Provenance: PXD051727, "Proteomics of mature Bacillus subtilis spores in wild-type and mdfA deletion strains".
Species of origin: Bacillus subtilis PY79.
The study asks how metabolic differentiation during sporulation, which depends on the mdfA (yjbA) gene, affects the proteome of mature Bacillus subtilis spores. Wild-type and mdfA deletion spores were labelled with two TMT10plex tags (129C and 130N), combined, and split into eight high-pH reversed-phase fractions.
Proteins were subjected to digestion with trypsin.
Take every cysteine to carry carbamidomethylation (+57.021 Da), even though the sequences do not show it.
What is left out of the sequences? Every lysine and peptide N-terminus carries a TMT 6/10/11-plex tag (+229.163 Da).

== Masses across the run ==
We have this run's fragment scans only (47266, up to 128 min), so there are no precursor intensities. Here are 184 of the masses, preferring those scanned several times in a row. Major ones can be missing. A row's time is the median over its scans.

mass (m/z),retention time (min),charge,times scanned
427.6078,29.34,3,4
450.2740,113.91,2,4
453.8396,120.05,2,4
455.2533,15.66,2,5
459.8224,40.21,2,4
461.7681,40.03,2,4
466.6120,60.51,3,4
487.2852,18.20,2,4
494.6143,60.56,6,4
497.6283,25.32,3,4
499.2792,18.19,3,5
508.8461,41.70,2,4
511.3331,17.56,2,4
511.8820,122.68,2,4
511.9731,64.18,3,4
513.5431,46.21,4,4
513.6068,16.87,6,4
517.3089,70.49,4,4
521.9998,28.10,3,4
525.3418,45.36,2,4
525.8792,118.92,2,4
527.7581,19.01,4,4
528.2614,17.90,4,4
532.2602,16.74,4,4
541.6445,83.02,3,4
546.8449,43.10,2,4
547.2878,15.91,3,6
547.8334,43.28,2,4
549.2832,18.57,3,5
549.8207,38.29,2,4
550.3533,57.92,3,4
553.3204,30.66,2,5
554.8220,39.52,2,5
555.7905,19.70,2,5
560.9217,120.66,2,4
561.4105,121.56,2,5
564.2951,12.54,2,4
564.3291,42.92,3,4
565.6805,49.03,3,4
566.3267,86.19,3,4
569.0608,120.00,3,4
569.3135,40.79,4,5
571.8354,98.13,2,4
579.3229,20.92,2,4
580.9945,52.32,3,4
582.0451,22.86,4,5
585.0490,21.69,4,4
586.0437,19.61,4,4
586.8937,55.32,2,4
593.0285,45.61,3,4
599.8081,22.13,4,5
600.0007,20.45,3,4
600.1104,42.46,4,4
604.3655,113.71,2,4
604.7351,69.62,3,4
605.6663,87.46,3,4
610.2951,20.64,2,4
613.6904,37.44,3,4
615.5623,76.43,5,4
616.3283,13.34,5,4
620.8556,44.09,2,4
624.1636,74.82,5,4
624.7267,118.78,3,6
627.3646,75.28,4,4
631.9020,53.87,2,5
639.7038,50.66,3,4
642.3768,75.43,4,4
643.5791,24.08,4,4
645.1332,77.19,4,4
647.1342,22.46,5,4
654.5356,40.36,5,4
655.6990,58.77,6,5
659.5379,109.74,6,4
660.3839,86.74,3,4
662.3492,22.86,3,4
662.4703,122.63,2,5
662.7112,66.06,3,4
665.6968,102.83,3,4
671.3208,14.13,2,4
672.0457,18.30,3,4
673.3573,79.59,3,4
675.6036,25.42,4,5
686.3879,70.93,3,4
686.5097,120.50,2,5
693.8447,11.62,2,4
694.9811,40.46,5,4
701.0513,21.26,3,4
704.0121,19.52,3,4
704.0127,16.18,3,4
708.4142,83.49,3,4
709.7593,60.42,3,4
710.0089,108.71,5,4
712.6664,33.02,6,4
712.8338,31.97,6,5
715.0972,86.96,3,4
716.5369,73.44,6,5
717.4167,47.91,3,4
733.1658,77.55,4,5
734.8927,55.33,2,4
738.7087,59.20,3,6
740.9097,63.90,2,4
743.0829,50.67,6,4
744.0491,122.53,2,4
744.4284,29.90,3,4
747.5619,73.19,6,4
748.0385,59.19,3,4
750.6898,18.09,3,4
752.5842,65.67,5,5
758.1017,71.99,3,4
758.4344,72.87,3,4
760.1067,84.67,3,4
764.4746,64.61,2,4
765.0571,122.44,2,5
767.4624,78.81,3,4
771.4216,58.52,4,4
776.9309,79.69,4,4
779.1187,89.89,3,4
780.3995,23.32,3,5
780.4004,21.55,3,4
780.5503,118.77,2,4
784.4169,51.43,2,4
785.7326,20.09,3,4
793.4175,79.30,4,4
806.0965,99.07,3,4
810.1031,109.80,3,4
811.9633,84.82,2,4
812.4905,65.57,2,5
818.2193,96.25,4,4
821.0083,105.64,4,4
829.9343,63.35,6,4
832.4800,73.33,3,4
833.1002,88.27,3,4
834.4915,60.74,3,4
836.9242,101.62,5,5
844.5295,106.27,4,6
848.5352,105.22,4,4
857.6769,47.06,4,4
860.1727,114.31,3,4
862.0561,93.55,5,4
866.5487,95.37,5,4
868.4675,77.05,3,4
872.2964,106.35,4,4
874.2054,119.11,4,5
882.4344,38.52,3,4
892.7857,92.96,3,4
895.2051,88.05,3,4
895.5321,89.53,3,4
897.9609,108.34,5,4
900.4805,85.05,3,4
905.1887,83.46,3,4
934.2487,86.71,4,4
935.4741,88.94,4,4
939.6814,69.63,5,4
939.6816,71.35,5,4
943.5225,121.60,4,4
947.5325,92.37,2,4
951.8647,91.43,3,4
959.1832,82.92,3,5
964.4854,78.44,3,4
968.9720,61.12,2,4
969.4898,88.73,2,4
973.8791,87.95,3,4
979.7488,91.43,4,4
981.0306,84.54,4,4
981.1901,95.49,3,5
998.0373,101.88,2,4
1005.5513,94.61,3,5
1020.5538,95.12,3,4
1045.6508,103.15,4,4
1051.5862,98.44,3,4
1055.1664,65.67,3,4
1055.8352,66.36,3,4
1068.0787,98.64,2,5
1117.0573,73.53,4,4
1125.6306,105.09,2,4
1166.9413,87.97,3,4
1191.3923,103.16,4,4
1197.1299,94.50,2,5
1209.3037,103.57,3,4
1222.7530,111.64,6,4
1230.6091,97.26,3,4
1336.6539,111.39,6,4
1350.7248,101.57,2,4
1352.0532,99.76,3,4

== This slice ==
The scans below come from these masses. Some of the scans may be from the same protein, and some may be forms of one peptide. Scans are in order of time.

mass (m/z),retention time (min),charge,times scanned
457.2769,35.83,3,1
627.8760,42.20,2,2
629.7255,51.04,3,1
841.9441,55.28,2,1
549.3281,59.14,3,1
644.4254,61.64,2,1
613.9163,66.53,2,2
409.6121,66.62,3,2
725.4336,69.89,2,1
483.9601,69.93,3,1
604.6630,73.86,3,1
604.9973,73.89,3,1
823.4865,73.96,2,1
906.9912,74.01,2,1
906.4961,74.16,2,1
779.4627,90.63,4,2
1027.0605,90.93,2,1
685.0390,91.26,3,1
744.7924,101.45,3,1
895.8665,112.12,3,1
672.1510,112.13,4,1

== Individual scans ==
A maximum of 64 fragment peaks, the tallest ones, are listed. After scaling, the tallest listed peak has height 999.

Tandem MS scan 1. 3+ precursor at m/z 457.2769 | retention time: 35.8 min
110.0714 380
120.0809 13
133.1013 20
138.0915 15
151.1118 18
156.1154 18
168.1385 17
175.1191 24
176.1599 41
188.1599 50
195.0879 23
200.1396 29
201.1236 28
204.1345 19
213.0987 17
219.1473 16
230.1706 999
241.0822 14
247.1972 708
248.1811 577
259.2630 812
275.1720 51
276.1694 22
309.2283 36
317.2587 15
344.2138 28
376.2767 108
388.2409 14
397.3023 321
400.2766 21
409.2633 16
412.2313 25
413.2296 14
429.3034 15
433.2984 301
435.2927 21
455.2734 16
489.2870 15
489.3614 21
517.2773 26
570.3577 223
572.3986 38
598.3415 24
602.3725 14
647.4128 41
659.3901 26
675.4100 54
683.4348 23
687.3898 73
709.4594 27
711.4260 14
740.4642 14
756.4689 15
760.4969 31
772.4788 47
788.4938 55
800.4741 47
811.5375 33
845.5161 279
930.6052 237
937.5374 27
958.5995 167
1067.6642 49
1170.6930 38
Likeliest peptide: NEITLHGK (prob. 0.60)
Peak annotations: 230.1706 -> tag ion, 110.0714 -> immonium H, 433.2984 -> y2, 570.3577 -> y3, 376.2767 -> y1, 687.3898 -> b4, 772.4788 -> a5, 800.4741 -> b5, 344.2138 -> b1, 937.5374 -> b6, 659.3901 -> a4

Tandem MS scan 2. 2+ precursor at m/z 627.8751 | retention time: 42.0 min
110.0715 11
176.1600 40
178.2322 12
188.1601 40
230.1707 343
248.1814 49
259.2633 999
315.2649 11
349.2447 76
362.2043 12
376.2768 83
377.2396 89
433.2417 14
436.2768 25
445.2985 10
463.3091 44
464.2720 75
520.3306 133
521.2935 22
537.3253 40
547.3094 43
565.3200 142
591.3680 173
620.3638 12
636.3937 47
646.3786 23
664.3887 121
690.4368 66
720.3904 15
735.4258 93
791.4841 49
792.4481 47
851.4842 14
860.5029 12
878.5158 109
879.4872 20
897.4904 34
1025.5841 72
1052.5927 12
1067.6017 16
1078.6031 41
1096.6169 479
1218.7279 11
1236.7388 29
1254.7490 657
Likeliest peptide: FSTVAGSK (prob. 0.99)
Peak annotations: 1254.7490 -> precursor, 230.1707 -> tag ion, 591.3680 -> y4, 565.3200 -> b3, 520.3306 -> y3, 664.3887 -> b4, 878.5158 -> y7, 735.4258 -> b5, 377.2396 -> b1, 376.2768 -> y1, 349.2447 -> a1, 464.2720 -> b2, 690.4368 -> y5, 791.4841 -> y6, 636.3937 -> a4, 792.4481 -> b6, 463.3091 -> y2, 547.3094 -> b3-H2O, 537.3253 -> a3, 436.2768 -> a2, 646.3786 -> b4-H2O, 879.4872 -> b7, 851.4842 -> a7, 860.5029 -> y7-H2O, 445.2985 -> y2-H2O

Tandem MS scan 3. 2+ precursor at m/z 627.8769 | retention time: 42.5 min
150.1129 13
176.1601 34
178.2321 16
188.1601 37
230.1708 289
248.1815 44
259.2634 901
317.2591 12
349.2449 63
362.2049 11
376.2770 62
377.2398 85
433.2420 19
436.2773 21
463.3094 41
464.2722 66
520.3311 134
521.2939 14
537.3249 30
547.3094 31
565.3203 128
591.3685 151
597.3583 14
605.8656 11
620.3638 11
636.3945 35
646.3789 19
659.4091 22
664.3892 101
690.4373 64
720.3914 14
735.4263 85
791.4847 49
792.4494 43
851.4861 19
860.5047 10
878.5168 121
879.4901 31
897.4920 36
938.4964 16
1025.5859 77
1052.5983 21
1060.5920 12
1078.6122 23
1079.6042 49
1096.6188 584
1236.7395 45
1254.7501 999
Same precursor as scan 2. Recurring here: that scan's b6, y1, y2, y3, y4, y5, y6 and y7.
Likeliest peptide: FSTVAGSK (prob. 0.99)
Peak annotations: 1254.7501 -> precursor, 230.1708 -> tag ion, 591.3685 -> y4, 520.3311 -> y3, 565.3203 -> b3, 878.5168 -> y7, 664.3892 -> b4, 377.2398 -> b1, 735.4263 -> b5, 464.2722 -> b2, 690.4373 -> y5, 349.2449 -> a1, 376.2770 -> y1, 791.4847 -> y6, 792.4494 -> b6, 463.3094 -> y2, 636.3945 -> a4, 547.3094 -> b3-H2O, 537.3249 -> a3, 436.2773 -> a2, 646.3789 -> b4-H2O, 860.5047 -> y7-H2O

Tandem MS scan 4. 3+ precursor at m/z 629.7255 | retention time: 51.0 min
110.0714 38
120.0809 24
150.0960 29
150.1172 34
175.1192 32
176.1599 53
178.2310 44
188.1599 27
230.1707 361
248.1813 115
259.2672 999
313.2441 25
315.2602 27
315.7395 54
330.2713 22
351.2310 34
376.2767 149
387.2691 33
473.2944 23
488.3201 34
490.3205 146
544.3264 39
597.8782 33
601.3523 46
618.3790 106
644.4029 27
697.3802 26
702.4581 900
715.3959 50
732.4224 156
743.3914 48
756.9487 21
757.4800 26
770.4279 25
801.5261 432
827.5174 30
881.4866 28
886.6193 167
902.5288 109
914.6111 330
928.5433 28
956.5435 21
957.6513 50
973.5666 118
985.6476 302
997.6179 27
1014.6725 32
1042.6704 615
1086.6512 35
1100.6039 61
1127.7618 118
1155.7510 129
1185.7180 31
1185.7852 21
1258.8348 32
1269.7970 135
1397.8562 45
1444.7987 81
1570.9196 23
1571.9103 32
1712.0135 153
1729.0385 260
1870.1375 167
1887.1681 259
Likeliest peptide: KDVIAGLNQNK (prob. 0.99)
Peak annotations: 702.4581 -> b2, 1042.6704 -> b6, 801.5261 -> b3, 230.1707 -> tag ion, 914.6111 -> b4, 985.6476 -> b5, 1887.1681 -> precursor, 886.6193 -> a4, 732.4224 -> y4, 376.2767 -> y1, 490.3205 -> y2, 1269.7970 -> b8, 1155.7510 -> b7, 973.5666 -> y7, 1127.7618 -> a7, 902.5288 -> y6, 618.3790 -> y3, 715.3959 -> y4-NH3, 957.6513 -> a5, 601.3523 -> y3-NH3, 1397.8562 -> b9, 1086.6512 -> y8, 1014.6725 -> a6, 1185.7180 -> y9, 473.2944 -> y2-NH3, 956.5435 -> y7-NH3

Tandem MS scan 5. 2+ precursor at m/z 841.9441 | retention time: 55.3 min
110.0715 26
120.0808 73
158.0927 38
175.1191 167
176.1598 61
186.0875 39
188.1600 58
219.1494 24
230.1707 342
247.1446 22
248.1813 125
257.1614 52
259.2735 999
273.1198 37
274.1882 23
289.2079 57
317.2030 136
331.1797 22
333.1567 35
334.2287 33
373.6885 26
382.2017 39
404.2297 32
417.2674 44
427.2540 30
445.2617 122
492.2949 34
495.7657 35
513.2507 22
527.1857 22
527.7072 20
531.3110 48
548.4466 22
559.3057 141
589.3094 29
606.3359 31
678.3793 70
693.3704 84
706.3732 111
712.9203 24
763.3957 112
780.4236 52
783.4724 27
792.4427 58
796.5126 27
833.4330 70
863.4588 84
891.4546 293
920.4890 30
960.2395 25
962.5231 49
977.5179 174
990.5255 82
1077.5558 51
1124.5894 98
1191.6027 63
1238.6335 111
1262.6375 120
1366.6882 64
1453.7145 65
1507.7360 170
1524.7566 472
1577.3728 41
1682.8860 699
Likeliest peptide: SQNFGQVSNAFVR (prob. 0.99)
Peak annotations: 1682.8860 -> precursor, 230.1707 -> tag ion, 891.4546 -> b6, 977.5179 -> y9, 175.1191 -> y1, 559.3057 -> b3, 317.2030 -> b1, 445.2617 -> b2, 1262.6375 -> b10, 763.3957 -> b5, 1238.6335 -> y11, 706.3732 -> b4, 1124.5894 -> y10, 693.3704 -> y6, 863.4588 -> a6, 990.5255 -> b7, 120.0808 -> immonium F, 678.3793 -> a4, 833.4330 -> precursor-NH3++, 1366.6882 -> y12, 1191.6027 -> b9, 792.4427 -> y7, 289.2079 -> a1, 257.1614 -> y2-NH3, 1077.5558 -> b8, 962.5231 -> a7, 531.3110 -> a3, 417.2674 -> a2, 186.0875 -> int(GQ), 158.0927 -> y1-NH3, 273.1198 -> int(SNA), 333.1567 -> int(FGQ), 492.2949 -> y4, 404.2297 -> y3-NH3, 606.3359 -> y5, 920.4890 -> y8, 427.2540 -> b2-H2O, 589.3094 -> y5-NH3, 219.1494 -> int(FV-CO), 274.1882 -> y2, 247.1446 -> int(FV)

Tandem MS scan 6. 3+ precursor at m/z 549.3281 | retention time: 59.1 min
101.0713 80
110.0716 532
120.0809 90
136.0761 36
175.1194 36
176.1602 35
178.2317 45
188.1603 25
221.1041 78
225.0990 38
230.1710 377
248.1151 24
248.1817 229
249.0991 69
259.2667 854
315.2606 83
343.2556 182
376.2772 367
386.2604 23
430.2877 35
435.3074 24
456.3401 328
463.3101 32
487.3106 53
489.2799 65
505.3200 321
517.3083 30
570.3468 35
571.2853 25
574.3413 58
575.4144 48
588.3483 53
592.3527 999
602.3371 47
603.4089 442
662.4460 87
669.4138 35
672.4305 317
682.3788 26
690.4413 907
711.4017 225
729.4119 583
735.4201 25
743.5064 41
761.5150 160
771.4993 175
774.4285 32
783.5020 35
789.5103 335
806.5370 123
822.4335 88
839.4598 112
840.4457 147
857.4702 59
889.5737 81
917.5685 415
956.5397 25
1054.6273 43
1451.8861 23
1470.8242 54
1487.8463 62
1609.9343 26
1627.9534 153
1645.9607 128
Likeliest peptide: LLFSVQHSEK (prob. 0.99)
Peak annotations: 592.3527 -> y3, 690.4413 -> b4, 729.4119 -> y4, 110.0716 -> immonium H, 603.4089 -> b3, 917.5685 -> b6, 230.1710 -> tag ion, 376.2772 -> y1, 789.5103 -> b5, 456.3401 -> b2, 505.3200 -> y2, 672.4305 -> b4-H2O, 711.4017 -> y4-H2O, 343.2556 -> b1, 771.4993 -> b5-H2O, 761.5150 -> a5, 840.4457 -> y5-NH3, 839.4598 -> y5-H2O, 120.0809 -> immonium F, 662.4460 -> a4, 315.2606 -> a1, 889.5737 -> a6, 101.0713 -> immonium Q, 857.4702 -> y5, 574.3413 -> y3-H2O, 487.3106 -> y2-H2O, 575.4144 -> a3, 1054.6273 -> b7, 225.0990 -> int(HS), 956.5397 -> y6

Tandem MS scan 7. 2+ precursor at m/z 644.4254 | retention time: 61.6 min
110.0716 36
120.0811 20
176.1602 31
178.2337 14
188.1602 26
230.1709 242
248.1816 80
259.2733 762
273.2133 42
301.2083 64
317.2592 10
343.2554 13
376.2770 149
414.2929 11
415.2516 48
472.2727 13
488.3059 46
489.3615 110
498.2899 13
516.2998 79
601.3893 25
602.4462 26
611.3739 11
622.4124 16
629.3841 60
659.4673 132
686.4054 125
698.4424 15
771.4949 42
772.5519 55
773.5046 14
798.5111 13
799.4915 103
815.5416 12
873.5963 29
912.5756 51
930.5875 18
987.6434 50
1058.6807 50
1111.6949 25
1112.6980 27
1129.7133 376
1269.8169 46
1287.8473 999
Likeliest peptide: ANTLGILK (prob. 0.99)
Peak annotations: 1287.8473 -> precursor, 230.1709 -> tag ion, 376.2770 -> y1, 659.4673 -> y4, 686.4054 -> b5, 489.3615 -> y2, 799.4915 -> b6, 516.2998 -> b3, 301.2083 -> b1, 629.3841 -> b4, 772.5519 -> y5, 912.5756 -> b7, 987.6434 -> y7, 415.2516 -> b2, 488.3059 -> a3, 273.2133 -> a1, 771.4949 -> a6, 873.5963 -> y6, 602.4462 -> y3, 601.3893 -> a4, 498.2899 -> b3-H2O, 611.3739 -> b4-H2O

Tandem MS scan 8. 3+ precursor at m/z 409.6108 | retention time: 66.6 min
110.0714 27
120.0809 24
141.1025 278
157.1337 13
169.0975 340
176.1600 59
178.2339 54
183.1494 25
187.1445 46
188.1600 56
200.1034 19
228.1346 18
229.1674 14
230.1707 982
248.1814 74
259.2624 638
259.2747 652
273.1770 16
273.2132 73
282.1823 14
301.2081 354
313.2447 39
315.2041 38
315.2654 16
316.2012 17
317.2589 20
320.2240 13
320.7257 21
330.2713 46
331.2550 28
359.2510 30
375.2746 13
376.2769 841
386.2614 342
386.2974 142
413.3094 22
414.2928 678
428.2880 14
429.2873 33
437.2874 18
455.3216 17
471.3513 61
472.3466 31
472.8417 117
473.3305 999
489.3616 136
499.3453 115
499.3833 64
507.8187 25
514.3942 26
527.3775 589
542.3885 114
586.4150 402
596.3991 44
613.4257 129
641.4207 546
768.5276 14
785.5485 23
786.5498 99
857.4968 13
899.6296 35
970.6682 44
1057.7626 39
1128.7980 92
Likeliest peptide: AILNLPK (prob. 0.98)
Peak annotations: 473.3305 -> y2, 230.1707 -> tag ion, 376.2769 -> y1, 414.2928 -> b2, 527.3775 -> b3, 641.4207 -> b4, 586.4150 -> y3, 301.2081 -> b1, 386.2974 -> a2, 613.4257 -> a4, 273.2132 -> a1, 499.3833 -> a3, 359.2510 -> y1-NH3, 228.1346 -> int(LN), 455.3216 -> y2-H2O

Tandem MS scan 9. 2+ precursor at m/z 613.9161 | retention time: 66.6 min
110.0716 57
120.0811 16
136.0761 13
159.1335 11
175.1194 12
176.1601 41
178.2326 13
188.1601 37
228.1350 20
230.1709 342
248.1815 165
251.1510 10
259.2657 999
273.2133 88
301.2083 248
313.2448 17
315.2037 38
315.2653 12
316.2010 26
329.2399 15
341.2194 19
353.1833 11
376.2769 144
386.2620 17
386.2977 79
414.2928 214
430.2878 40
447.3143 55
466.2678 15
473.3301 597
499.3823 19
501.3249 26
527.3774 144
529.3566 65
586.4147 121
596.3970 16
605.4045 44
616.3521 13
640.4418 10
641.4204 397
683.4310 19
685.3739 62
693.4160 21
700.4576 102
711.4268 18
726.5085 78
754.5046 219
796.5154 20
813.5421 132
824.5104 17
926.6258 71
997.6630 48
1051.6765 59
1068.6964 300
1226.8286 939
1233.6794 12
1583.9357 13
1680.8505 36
Same neutral mass as scan 8, in a different charge state and at about the same time. Shared peaks include scan 8's b1, b2, b3, b4, y1, y2 and y3.
Likeliest peptide: AILNLPK (prob. 0.99)
Peak annotations: 1226.8286 -> precursor, 473.3301 -> y2, 641.4204 -> b4, 230.1709 -> tag ion, 301.2083 -> b1, 754.5046 -> b5, 414.2928 -> b2, 527.3774 -> b3, 376.2769 -> y1, 813.5421 -> y5, 586.4147 -> y3, 700.4576 -> y4, 273.2133 -> a1, 386.2977 -> a2, 726.5085 -> a5, 926.6258 -> y6, 605.4045 -> precursor-NH3++, 228.1350 -> int(LN), 796.5154 -> y5-NH3, 683.4310 -> y4-NH3, 341.2194 -> int(ILN), 499.3823 -> a3

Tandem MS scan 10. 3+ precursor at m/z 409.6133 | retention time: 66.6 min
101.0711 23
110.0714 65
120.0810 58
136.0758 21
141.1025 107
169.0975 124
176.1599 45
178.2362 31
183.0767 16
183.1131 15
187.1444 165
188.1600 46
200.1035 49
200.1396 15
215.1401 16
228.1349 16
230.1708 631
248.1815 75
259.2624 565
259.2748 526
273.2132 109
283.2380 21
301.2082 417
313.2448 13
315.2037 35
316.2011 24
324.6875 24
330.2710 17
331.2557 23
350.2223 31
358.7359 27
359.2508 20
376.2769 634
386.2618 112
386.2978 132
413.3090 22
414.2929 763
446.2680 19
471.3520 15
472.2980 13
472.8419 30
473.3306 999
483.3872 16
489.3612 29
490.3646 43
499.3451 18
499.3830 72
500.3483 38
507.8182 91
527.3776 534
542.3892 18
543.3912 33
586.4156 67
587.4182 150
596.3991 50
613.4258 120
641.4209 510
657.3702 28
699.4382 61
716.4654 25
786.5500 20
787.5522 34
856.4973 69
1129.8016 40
The same neutral mass as scan 9, in a different charge state and at about the same time. Recurring here: that scan's b1, b2, b3, b4, y1, y2 and y3.
Likeliest peptide: AILNLPK (prob. 0.98)
Peak annotations: 473.3306 -> y2, 414.2929 -> b2, 376.2769 -> y1, 230.1708 -> tag ion, 527.3776 -> b3, 641.4209 -> b4, 301.2082 -> b1, 386.2978 -> a2, 613.4258 -> a4, 273.2132 -> a1, 499.3830 -> a3, 586.4156 -> y3, 359.2508 -> y1-NH3, 228.1349 -> int(LN), 200.1396 -> int(LN-CO)

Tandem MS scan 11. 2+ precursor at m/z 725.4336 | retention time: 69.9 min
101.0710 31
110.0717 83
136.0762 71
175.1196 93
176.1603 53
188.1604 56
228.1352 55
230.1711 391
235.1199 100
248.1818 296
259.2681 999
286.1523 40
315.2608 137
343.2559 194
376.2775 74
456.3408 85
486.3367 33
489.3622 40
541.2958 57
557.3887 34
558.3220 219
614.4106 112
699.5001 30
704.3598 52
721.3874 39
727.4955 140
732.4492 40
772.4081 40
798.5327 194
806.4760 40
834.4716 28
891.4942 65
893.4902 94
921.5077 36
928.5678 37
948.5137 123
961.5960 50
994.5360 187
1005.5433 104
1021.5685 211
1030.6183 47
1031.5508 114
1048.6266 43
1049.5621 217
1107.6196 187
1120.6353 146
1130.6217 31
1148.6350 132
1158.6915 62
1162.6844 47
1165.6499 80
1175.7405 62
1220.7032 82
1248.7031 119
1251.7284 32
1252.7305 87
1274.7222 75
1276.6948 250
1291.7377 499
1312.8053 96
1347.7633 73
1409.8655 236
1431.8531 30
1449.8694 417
Likeliest peptide: LITGLAYSVQR (prob. 0.99)
Peak annotations: 1449.8694 -> precursor, 230.1711 -> tag ion, 798.5327 -> b6, 343.2559 -> b1, 1107.6196 -> y10, 994.5360 -> y9, 727.4955 -> b5, 315.2608 -> a1, 614.4106 -> b4, 893.4902 -> y8, 175.1196 -> y1, 456.3408 -> b2, 136.0762 -> immonium Y, 961.5960 -> b7, 1030.6183 -> b8-H2O, 1048.6266 -> b8, 286.1523 -> y2-NH3, 557.3887 -> b3, 101.0710 -> immonium Q, 699.5001 -> a5

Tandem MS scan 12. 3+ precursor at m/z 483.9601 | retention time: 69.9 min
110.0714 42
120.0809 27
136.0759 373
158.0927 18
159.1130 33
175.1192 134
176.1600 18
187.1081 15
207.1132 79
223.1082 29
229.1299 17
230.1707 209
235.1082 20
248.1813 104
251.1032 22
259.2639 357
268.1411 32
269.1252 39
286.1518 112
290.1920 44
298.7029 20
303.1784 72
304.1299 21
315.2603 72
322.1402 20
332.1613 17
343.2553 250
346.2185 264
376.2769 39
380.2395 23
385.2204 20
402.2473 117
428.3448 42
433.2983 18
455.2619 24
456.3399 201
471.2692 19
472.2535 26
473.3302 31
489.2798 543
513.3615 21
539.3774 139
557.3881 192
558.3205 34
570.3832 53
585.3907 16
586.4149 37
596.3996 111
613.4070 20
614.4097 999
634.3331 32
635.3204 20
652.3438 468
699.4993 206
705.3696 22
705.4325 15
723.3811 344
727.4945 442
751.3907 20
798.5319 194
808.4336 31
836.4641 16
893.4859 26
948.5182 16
Same neutral mass as scan 11, in a different charge state and at about the same time. Recurring here: scan 11's b1, b2, b3, b4, b5, b6, y1 and y8.
Likeliest peptide: LITGLAYSVQR (prob. 0.99)
Peak annotations: 614.4097 -> b4, 489.2798 -> y4, 652.3438 -> y5, 727.4945 -> b5, 136.0759 -> immonium Y, 723.3811 -> y6, 343.2553 -> b1, 230.1707 -> tag ion, 699.4993 -> a5, 456.3399 -> b2, 798.5319 -> b6, 557.3881 -> b3, 539.3774 -> b3-H2O, 175.1192 -> y1, 402.2473 -> y3, 286.1518 -> y2-NH3, 596.3996 -> b4-H2O, 207.1132 -> int(AY-CO), 315.2603 -> a1, 303.1784 -> y2, 428.3448 -> a2, 586.4149 -> a4, 159.1130 -> int(SV-CO), 634.3331 -> y5-H2O, 223.1082 -> int(YS-CO), 893.4859 -> y8, 472.2535 -> y4-NH3, 251.1032 -> int(YS), 705.3696 -> y6-H2O, 304.1299 -> int(AYS-H2O), 235.1082 -> int(AY), 635.3204 -> y5-NH3, 322.1402 -> int(AYS), 385.2204 -> y3-NH3, 471.2692 -> y4-H2O, 158.0927 -> y1-NH3, 836.4641 -> y7, 187.1081 -> int(SV)

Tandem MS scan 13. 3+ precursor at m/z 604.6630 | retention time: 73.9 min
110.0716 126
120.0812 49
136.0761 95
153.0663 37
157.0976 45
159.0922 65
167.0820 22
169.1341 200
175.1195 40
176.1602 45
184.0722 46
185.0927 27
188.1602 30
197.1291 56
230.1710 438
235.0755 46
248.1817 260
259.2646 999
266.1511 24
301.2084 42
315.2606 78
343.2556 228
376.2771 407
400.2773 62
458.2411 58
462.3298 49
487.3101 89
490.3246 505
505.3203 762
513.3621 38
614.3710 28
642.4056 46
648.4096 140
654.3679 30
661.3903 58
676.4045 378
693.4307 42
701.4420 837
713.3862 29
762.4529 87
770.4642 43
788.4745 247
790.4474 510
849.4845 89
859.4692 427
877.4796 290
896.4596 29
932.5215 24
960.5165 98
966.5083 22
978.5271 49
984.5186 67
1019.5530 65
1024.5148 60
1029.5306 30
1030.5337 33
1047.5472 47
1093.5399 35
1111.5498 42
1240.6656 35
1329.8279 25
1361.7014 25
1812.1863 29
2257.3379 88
Likeliest peptide: LFWNSM(+15.99)SPVEK (prob. 0.99)
Peak annotations: 701.4420 -> y4, 505.3203 -> y2, 790.4474 -> b4, 490.3246 -> b2, 230.1710 -> tag ion, 859.4692 -> b5-H2O, 376.2771 -> y1, 676.4045 -> b3, 877.4796 -> b5, 788.4745 -> y5, 343.2556 -> b1, 169.1341 -> int(PV-CO), 648.4096 -> a3, 960.5165 -> b6-CH4SO, 487.3101 -> y2-H2O, 849.4845 -> a5, 762.4529 -> a4, 315.2606 -> a1, 159.0922 -> immonium W, 1024.5148 -> b6, 197.1291 -> int(PV), 120.0812 -> immonium F, 462.3298 -> a2, 1047.5472 -> b7-CH4SO, 235.0755 -> int(SM(+15.99)), 157.0976 -> int(SP-CO), 770.4642 -> y5-H2O, 1111.5498 -> b7, 1093.5399 -> b7-H2O, 185.0927 -> int(SP), 167.0820 -> int(SP-H2O)

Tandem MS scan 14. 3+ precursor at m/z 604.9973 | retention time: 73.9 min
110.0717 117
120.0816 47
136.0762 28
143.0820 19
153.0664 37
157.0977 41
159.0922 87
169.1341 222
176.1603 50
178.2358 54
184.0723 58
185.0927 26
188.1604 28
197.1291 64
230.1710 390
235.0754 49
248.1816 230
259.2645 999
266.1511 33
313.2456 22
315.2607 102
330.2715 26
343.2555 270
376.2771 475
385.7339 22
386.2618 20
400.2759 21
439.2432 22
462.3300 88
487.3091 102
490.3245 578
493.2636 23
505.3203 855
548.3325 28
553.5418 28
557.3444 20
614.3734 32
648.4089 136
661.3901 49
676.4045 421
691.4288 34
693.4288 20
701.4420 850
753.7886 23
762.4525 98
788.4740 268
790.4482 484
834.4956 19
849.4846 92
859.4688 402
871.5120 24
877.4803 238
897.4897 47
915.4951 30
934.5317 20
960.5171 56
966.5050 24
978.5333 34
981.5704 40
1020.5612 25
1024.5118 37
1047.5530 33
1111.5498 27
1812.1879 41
Likeliest peptide: LFWNSM(+15.99)SPVEK as its M+1 isotope (prob. 0.99)
Peak annotations: 505.3203 -> y2, 701.4420 -> y4, 490.3245 -> b2, 790.4482 -> b4, 376.2771 -> y1, 676.4045 -> b3, 859.4688 -> b5-H2O, 230.1710 -> tag ion, 343.2555 -> b1, 788.4740 -> y5, 877.4803 -> b5, 169.1341 -> int(PV-CO), 648.4089 -> a3, 487.3091 -> y2-H2O, 315.2607 -> a1, 762.4525 -> a4, 849.4846 -> a5, 462.3300 -> a2, 159.0922 -> immonium W, 197.1291 -> int(PV), 960.5171 -> b6-CH4SO, 235.0754 -> int(SM(+15.99)), 120.0816 -> immonium F, 157.0977 -> int(SP-CO), 1024.5118 -> b6, 1047.5530 -> b7-CH4SO, 1111.5498 -> b7, 185.0927 -> int(SP), 871.5120 -> y6-CH4SO, 385.7339 -> y5-H2O++

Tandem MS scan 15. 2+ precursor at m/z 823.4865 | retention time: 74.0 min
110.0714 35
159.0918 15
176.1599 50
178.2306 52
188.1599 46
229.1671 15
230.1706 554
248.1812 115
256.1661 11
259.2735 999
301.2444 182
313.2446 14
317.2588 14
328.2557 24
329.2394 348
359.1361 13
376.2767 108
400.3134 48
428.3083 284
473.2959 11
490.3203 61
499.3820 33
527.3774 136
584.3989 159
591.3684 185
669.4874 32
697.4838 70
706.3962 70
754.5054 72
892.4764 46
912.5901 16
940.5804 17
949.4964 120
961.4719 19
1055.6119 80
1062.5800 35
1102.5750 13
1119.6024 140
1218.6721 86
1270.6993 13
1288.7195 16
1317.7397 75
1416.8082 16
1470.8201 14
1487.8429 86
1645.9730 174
Likeliest peptide: VVVGLGWDTNK (prob. 0.99)
Peak annotations: 230.1706 -> tag ion, 329.2394 -> b1, 428.3083 -> b2, 591.3684 -> y3, 301.2444 -> a1, 1645.9730 -> precursor, 584.3989 -> b4, 1119.6024 -> y8, 527.3774 -> b3, 949.4964 -> y6, 376.2767 -> y1, 1218.6721 -> y9, 1055.6119 -> b8, 1317.7397 -> y10, 754.5054 -> b6, 706.3962 -> y4, 697.4838 -> b5, 490.3203 -> y2, 400.3134 -> a2, 892.4764 -> y5, 1062.5800 -> y7, 499.3820 -> a3, 669.4874 -> a5, 940.5804 -> b7, 912.5901 -> a7, 159.0918 -> immonium W, 1102.5750 -> y8-NH3, 359.1361 -> int(GWD), 1270.6993 -> b10, 473.2959 -> y2-NH3, 256.1661 -> int(VVG)

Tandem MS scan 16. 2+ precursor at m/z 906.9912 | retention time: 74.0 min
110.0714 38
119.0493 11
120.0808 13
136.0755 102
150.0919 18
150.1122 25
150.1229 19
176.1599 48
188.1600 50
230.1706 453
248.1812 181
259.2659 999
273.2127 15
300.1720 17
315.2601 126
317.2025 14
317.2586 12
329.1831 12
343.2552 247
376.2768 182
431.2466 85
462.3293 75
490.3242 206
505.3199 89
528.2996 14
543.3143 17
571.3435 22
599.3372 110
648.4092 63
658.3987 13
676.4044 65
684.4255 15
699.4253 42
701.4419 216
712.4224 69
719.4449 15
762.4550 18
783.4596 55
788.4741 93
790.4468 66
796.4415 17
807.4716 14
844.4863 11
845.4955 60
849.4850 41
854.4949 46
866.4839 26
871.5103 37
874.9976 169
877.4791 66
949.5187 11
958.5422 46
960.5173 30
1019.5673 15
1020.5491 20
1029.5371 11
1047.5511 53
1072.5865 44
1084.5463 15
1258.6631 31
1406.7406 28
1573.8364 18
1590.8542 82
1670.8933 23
Likeliest peptide: LFWNSM(+15.99)SPVEK as its M+1 isotope (prob. 0.99)
Peak annotations: 230.1706 -> tag ion, 343.2552 -> b1, 701.4419 -> y4, 490.3242 -> b2, 376.2768 -> y1, 315.2601 -> a1, 788.4741 -> y5, 505.3199 -> y2, 462.3293 -> a2, 790.4468 -> b4, 877.4791 -> b5, 676.4044 -> b3, 648.4092 -> a3, 1047.5511 -> b7-CH4SO, 958.5422 -> y7-CH4SO, 1072.5865 -> y8-CH4SO, 849.4850 -> a5, 871.5103 -> y6-CH4SO, 1258.6631 -> y9-CH4SO, 960.5173 -> b6-CH4SO, 762.4550 -> a4, 658.3987 -> b3-H2O, 120.0808 -> immonium F

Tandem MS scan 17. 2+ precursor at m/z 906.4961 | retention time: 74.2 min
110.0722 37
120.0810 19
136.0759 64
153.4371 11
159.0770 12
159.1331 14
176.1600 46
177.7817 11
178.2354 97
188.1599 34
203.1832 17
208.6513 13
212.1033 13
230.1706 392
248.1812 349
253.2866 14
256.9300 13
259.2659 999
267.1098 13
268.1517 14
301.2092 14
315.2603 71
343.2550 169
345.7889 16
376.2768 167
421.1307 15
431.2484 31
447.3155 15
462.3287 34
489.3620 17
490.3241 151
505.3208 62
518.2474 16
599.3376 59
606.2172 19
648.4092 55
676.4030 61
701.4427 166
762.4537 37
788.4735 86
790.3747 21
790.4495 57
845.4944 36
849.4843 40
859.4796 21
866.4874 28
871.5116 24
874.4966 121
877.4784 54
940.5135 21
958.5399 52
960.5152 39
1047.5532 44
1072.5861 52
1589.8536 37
Same neutral mass as scan 13, at another charge and at about the same time. Recurring here: scan 13's b2, b3, b4, b5, y1, y2, y4 and y5.
Likeliest peptide: LFWNSM(+15.99)SPVEK (prob. 0.99)
Peak annotations: 230.1706 -> tag ion, 343.2550 -> b1, 376.2768 -> y1, 701.4427 -> y4, 490.3241 -> b2, 874.4966 -> precursor-CH4SO++, 788.4735 -> y5, 315.2603 -> a1, 505.3208 -> y2, 676.4030 -> b3, 790.4495 -> b4, 648.4092 -> a3, 877.4784 -> b5, 1072.5861 -> y8-CH4SO, 958.5399 -> y7-CH4SO, 1047.5532 -> b7-CH4SO, 849.4843 -> a5, 960.5152 -> b6-CH4SO, 762.4537 -> a4, 462.3287 -> a2, 871.5116 -> y6-CH4SO, 120.0810 -> immonium F

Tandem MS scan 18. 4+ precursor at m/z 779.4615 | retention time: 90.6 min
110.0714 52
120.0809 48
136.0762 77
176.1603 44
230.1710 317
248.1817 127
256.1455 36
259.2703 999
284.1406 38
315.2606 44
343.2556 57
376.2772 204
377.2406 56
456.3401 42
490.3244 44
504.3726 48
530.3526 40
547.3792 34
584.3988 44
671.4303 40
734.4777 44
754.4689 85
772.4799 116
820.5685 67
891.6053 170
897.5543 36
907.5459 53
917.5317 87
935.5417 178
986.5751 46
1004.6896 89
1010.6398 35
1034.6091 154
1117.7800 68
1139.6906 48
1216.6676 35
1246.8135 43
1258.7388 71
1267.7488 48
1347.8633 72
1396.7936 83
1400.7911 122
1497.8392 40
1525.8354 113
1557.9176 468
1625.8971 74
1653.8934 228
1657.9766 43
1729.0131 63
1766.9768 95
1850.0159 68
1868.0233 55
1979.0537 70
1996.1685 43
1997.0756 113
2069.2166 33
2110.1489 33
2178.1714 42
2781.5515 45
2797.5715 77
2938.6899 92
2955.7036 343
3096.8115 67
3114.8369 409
Likeliest peptide: FLYKEQEEQLTELIASKK as its M+1 isotope (prob. 0.99)
Peak annotations: 230.1710 -> tag ion, 1653.8934 -> b9, 376.2772 -> y1, 891.6053 -> y4, 1997.0756 -> b12, 1525.8354 -> b8, 1766.9768 -> b10, 1004.6896 -> y5, 1396.7936 -> b7, 136.0762 -> immonium Y, 1625.8971 -> a9, 1347.8633 -> y8, 1979.0537 -> b12-H2O, 1117.7800 -> y6, 1850.0159 -> b11-H2O, 820.5685 -> y3, 377.2406 -> b1, 1868.0233 -> b11, 120.0809 -> immonium F, 1267.7488 -> b6, 1139.6906 -> b5, 490.3244 -> b2, 1246.8135 -> y7, 1497.8392 -> a8, 1010.6398 -> b4, 2110.1489 -> b13

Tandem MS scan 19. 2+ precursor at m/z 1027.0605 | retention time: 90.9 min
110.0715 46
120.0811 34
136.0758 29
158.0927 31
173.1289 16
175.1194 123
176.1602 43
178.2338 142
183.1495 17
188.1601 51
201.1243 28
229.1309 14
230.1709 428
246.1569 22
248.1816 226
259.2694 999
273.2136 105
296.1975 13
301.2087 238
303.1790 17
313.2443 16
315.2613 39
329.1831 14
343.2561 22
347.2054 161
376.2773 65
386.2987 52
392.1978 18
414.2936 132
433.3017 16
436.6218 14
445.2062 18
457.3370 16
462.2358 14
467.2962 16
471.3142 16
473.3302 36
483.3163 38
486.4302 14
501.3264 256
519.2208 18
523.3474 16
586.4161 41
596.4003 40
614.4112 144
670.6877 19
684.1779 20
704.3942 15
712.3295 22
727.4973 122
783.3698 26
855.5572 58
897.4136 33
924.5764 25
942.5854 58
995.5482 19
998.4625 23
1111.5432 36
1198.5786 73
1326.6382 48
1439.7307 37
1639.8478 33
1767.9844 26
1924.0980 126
Likeliest peptide: AISIIQSLTNASYDTAR (prob. 0.99)
Peak annotations: 230.1709 -> tag ion, 501.3264 -> b3, 301.2087 -> b1, 347.2054 -> y3, 614.4112 -> b4, 414.2936 -> b2, 175.1194 -> y1, 727.4973 -> b5, 273.2136 -> a1, 1198.5786 -> y11, 942.5854 -> b7, 855.5572 -> b6, 386.2987 -> a2, 1326.6382 -> y12, 586.4161 -> a4, 596.4003 -> b4-H2O, 483.3163 -> b3-H2O, 1439.7307 -> y13, 473.3302 -> a3, 1111.5432 -> y10, 897.4136 -> y8, 1639.8478 -> y15, 158.0927 -> y1-NH3, 136.0758 -> immonium Y, 201.1243 -> int(IS), 783.3698 -> y7, 924.5764 -> b7-H2O, 998.4625 -> y9, 246.1569 -> y2, 712.3295 -> y6, 445.2062 -> y4-NH3, 173.1289 -> int(IS-CO), 462.2358 -> y4, 229.1309 -> y2-NH3, 329.1831 -> int(IQS)

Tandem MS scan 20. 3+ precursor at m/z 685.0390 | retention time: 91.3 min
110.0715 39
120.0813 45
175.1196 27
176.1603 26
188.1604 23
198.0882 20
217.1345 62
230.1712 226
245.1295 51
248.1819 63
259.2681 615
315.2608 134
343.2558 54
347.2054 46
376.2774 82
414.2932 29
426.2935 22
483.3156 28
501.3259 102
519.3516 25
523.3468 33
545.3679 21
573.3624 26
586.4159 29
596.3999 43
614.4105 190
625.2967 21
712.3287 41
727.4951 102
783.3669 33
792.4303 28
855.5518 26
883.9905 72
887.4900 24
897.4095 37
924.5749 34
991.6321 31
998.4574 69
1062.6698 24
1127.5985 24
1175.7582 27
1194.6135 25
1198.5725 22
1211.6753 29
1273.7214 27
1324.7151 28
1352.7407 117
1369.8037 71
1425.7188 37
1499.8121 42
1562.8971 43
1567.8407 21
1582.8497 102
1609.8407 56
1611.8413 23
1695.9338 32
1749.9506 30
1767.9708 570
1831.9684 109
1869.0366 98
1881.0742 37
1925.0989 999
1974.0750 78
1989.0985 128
The same neutral mass as scan 19, in a different charge state and at about the same time. The peaks in common include scan 19's b6, y1, y3, y6, y7, y8, y9 and y11.
Likeliest peptide: AISIIQSLTNASYDTAR (prob. 0.98)
Peak annotations: 230.1712 -> tag ion, 614.4105 -> b4, 501.3259 -> b3, 727.4951 -> b5, 998.4574 -> y9, 347.2054 -> y3, 596.3999 -> b4-H2O, 712.3287 -> y6, 897.4095 -> y8, 924.5749 -> b7-H2O, 783.3669 -> y7, 414.2932 -> b2, 586.4159 -> a4, 483.3156 -> b3-H2O, 175.1196 -> y1, 855.5518 -> b6, 1198.5725 -> y11, 625.2967 -> y5

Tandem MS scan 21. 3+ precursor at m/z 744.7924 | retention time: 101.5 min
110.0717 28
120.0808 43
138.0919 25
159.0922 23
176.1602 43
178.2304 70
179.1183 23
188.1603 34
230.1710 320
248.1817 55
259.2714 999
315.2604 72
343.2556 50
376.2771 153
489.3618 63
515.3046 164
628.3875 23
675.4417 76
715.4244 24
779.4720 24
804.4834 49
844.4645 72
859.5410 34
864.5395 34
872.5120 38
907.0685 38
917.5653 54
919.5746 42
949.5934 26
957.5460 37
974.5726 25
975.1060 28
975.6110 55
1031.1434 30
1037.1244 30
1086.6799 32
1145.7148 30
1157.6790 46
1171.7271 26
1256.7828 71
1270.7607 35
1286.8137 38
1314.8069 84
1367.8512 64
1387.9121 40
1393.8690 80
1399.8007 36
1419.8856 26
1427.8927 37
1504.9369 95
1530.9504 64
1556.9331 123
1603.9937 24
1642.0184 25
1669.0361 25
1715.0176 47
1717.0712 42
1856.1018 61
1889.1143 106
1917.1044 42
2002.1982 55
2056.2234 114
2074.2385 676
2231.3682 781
Likeliest peptide: IGDLSELKLEWLK as its M+1 isotope (prob. 0.99)
Peak annotations: 2231.3682 -> precursor, 230.1710 -> tag ion, 515.3046 -> b3, 376.2771 -> y1, 1556.9331 -> b10, 1889.1143 -> y12, 1314.8069 -> b8, 675.4417 -> y3, 315.2604 -> a1, 844.4645 -> b6, 489.3618 -> y2, 1856.1018 -> b12, 917.5653 -> y5, 343.2556 -> b1, 804.4834 -> y4, 1717.0712 -> y10, 1387.9121 -> y7, 1286.8137 -> a8, 957.5460 -> b7, 1427.8927 -> b9, 1603.9937 -> y9, 715.4244 -> b5, 628.3875 -> b4, 159.0922 -> immonium W

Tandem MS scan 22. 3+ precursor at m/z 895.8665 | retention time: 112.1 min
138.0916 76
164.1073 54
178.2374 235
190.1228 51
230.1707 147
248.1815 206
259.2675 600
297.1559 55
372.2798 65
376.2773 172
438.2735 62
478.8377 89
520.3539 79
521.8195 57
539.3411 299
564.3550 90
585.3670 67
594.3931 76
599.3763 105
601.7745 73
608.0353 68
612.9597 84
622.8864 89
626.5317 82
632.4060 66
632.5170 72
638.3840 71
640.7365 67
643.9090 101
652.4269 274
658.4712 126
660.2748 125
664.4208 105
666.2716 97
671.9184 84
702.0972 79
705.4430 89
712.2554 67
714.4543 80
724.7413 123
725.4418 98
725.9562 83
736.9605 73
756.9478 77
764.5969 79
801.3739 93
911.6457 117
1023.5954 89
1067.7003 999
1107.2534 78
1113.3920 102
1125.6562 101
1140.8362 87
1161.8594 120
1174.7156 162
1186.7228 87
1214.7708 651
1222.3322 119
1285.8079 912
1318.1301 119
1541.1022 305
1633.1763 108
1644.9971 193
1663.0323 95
Likeliest peptide: KALPAQFAYITEELLYK (prob. 0.99)
Peak annotations: 1067.7003 -> b6, 1285.8079 -> b8, 1214.7708 -> b7, 539.3411 -> y2, 652.4269 -> y3, 1644.9971 -> b11-H2O, 376.2773 -> y1, 230.1707 -> tag ion, 658.4712 -> b2, 599.3763 -> b7-NH3++, 1023.5954 -> y6, 297.1559 -> int(PAQ)

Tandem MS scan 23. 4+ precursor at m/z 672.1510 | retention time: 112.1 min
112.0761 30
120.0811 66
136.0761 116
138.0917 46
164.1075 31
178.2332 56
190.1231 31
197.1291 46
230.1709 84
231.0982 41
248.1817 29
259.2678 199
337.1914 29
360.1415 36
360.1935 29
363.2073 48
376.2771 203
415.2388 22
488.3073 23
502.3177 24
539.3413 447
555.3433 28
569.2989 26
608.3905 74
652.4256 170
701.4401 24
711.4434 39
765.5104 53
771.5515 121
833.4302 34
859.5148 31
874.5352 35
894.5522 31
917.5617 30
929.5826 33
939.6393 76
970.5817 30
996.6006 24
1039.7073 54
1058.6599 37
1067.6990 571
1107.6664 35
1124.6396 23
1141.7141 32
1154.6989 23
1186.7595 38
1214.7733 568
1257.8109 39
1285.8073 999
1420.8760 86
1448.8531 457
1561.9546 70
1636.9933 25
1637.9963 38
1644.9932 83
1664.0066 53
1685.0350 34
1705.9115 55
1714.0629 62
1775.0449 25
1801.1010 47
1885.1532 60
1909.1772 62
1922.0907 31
The same neutral mass as scan 22, in a different charge state and at about the same time. Shared peaks include that scan's b6, b7, b8, y1, y2 and y3.
Likeliest peptide: KALPAQFAYITEELLYK (prob. 0.99)
Peak annotations: 1285.8073 -> b8, 1067.6990 -> b6, 1214.7733 -> b7, 539.3413 -> y2, 376.2771 -> y1, 652.4256 -> y3, 771.5515 -> b3, 136.0761 -> immonium Y, 230.1709 -> tag ion, 1644.9932 -> b11-H2O, 939.6393 -> b5, 1561.9546 -> b10, 120.0811 -> immonium F, 1039.7073 -> a6, 765.5104 -> y4, 231.0982 -> int(TE), 1257.8109 -> a8, 360.1415 -> int(TEE), 894.5522 -> y5, 1124.6396 -> y7

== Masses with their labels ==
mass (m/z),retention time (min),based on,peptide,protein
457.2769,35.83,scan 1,NEITLHGK (uncertain),"a variant or close relative of fbp, if the peptide is right"
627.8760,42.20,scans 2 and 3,FSTVAGSK,katE
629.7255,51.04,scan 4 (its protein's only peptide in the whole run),KDVIAGLNQNK,yqgB (rests on one peptide)
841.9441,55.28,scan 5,SQNFGQVSNAFVR,yceD (or a close relative)
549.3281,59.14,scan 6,LLFSVQHSEK,fbp
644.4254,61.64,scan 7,ANTLGILK,murQ
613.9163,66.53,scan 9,AILNLPK,fbp
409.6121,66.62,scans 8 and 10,AILNLPK,fbp
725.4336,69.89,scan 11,LITGLAYSVQR,fbp
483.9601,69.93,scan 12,LITGLAYSVQR,fbp
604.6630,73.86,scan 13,LFWNSM(+15.99)SPVEK,katE
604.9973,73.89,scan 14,LFWNSM(+15.99)SPVEK as its M+1 isotope,katE
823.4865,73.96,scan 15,VVVGLGWDTNK,yceD
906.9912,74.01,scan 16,LFWNSM(+15.99)SPVEK as its M+1 isotope,katE
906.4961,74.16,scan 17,LFWNSM(+15.99)SPVEK,katE
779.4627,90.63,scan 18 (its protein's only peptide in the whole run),FLYKEQEEQLTELIASKK as its M+1 isotope,minC (rests on one peptide)
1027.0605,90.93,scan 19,AISIIQSLTNASYDTAR,murQ
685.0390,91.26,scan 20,AISIIQSLTNASYDTAR,murQ
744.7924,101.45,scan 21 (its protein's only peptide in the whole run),IGDLSELKLEWLK as its M+1 isotope,ispH (rests on one peptide)
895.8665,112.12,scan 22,KALPAQFAYITEELLYK,fbp
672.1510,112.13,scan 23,KALPAQFAYITEELLYK,fbp

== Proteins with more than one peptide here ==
- Scans 2, 3, 13, 14, 16 and 17: 2 peptides of Catalase-2 (katE, P42234). These scans cover residues 116-123 and 458-468 of its 686 residues.
- Scans 5 and 15: 2 peptides of General stress protein 16U (yceD, P80875). These scans cover residues 23-33 and 119-131 of its 193 residues. 1 of the peptides could also come from a close relative.
- Scans 6, 8, 9, 10, 11, 12, 22 and 23: 4 peptides of Fructose-1,6-bisphosphatase class 3 (fbp, Q45597). These scans cover residues 28-34, 134-150, 177-187 and 377-386 of its 641 residues. Scan 1 may belong here too.
- Scans 7, 19 and 20: 2 peptides of N-acetylmuramic acid 6-phosphate etherase (murQ, Q45582). These scans cover residues 25-32 and 242-258 of its 304 residues.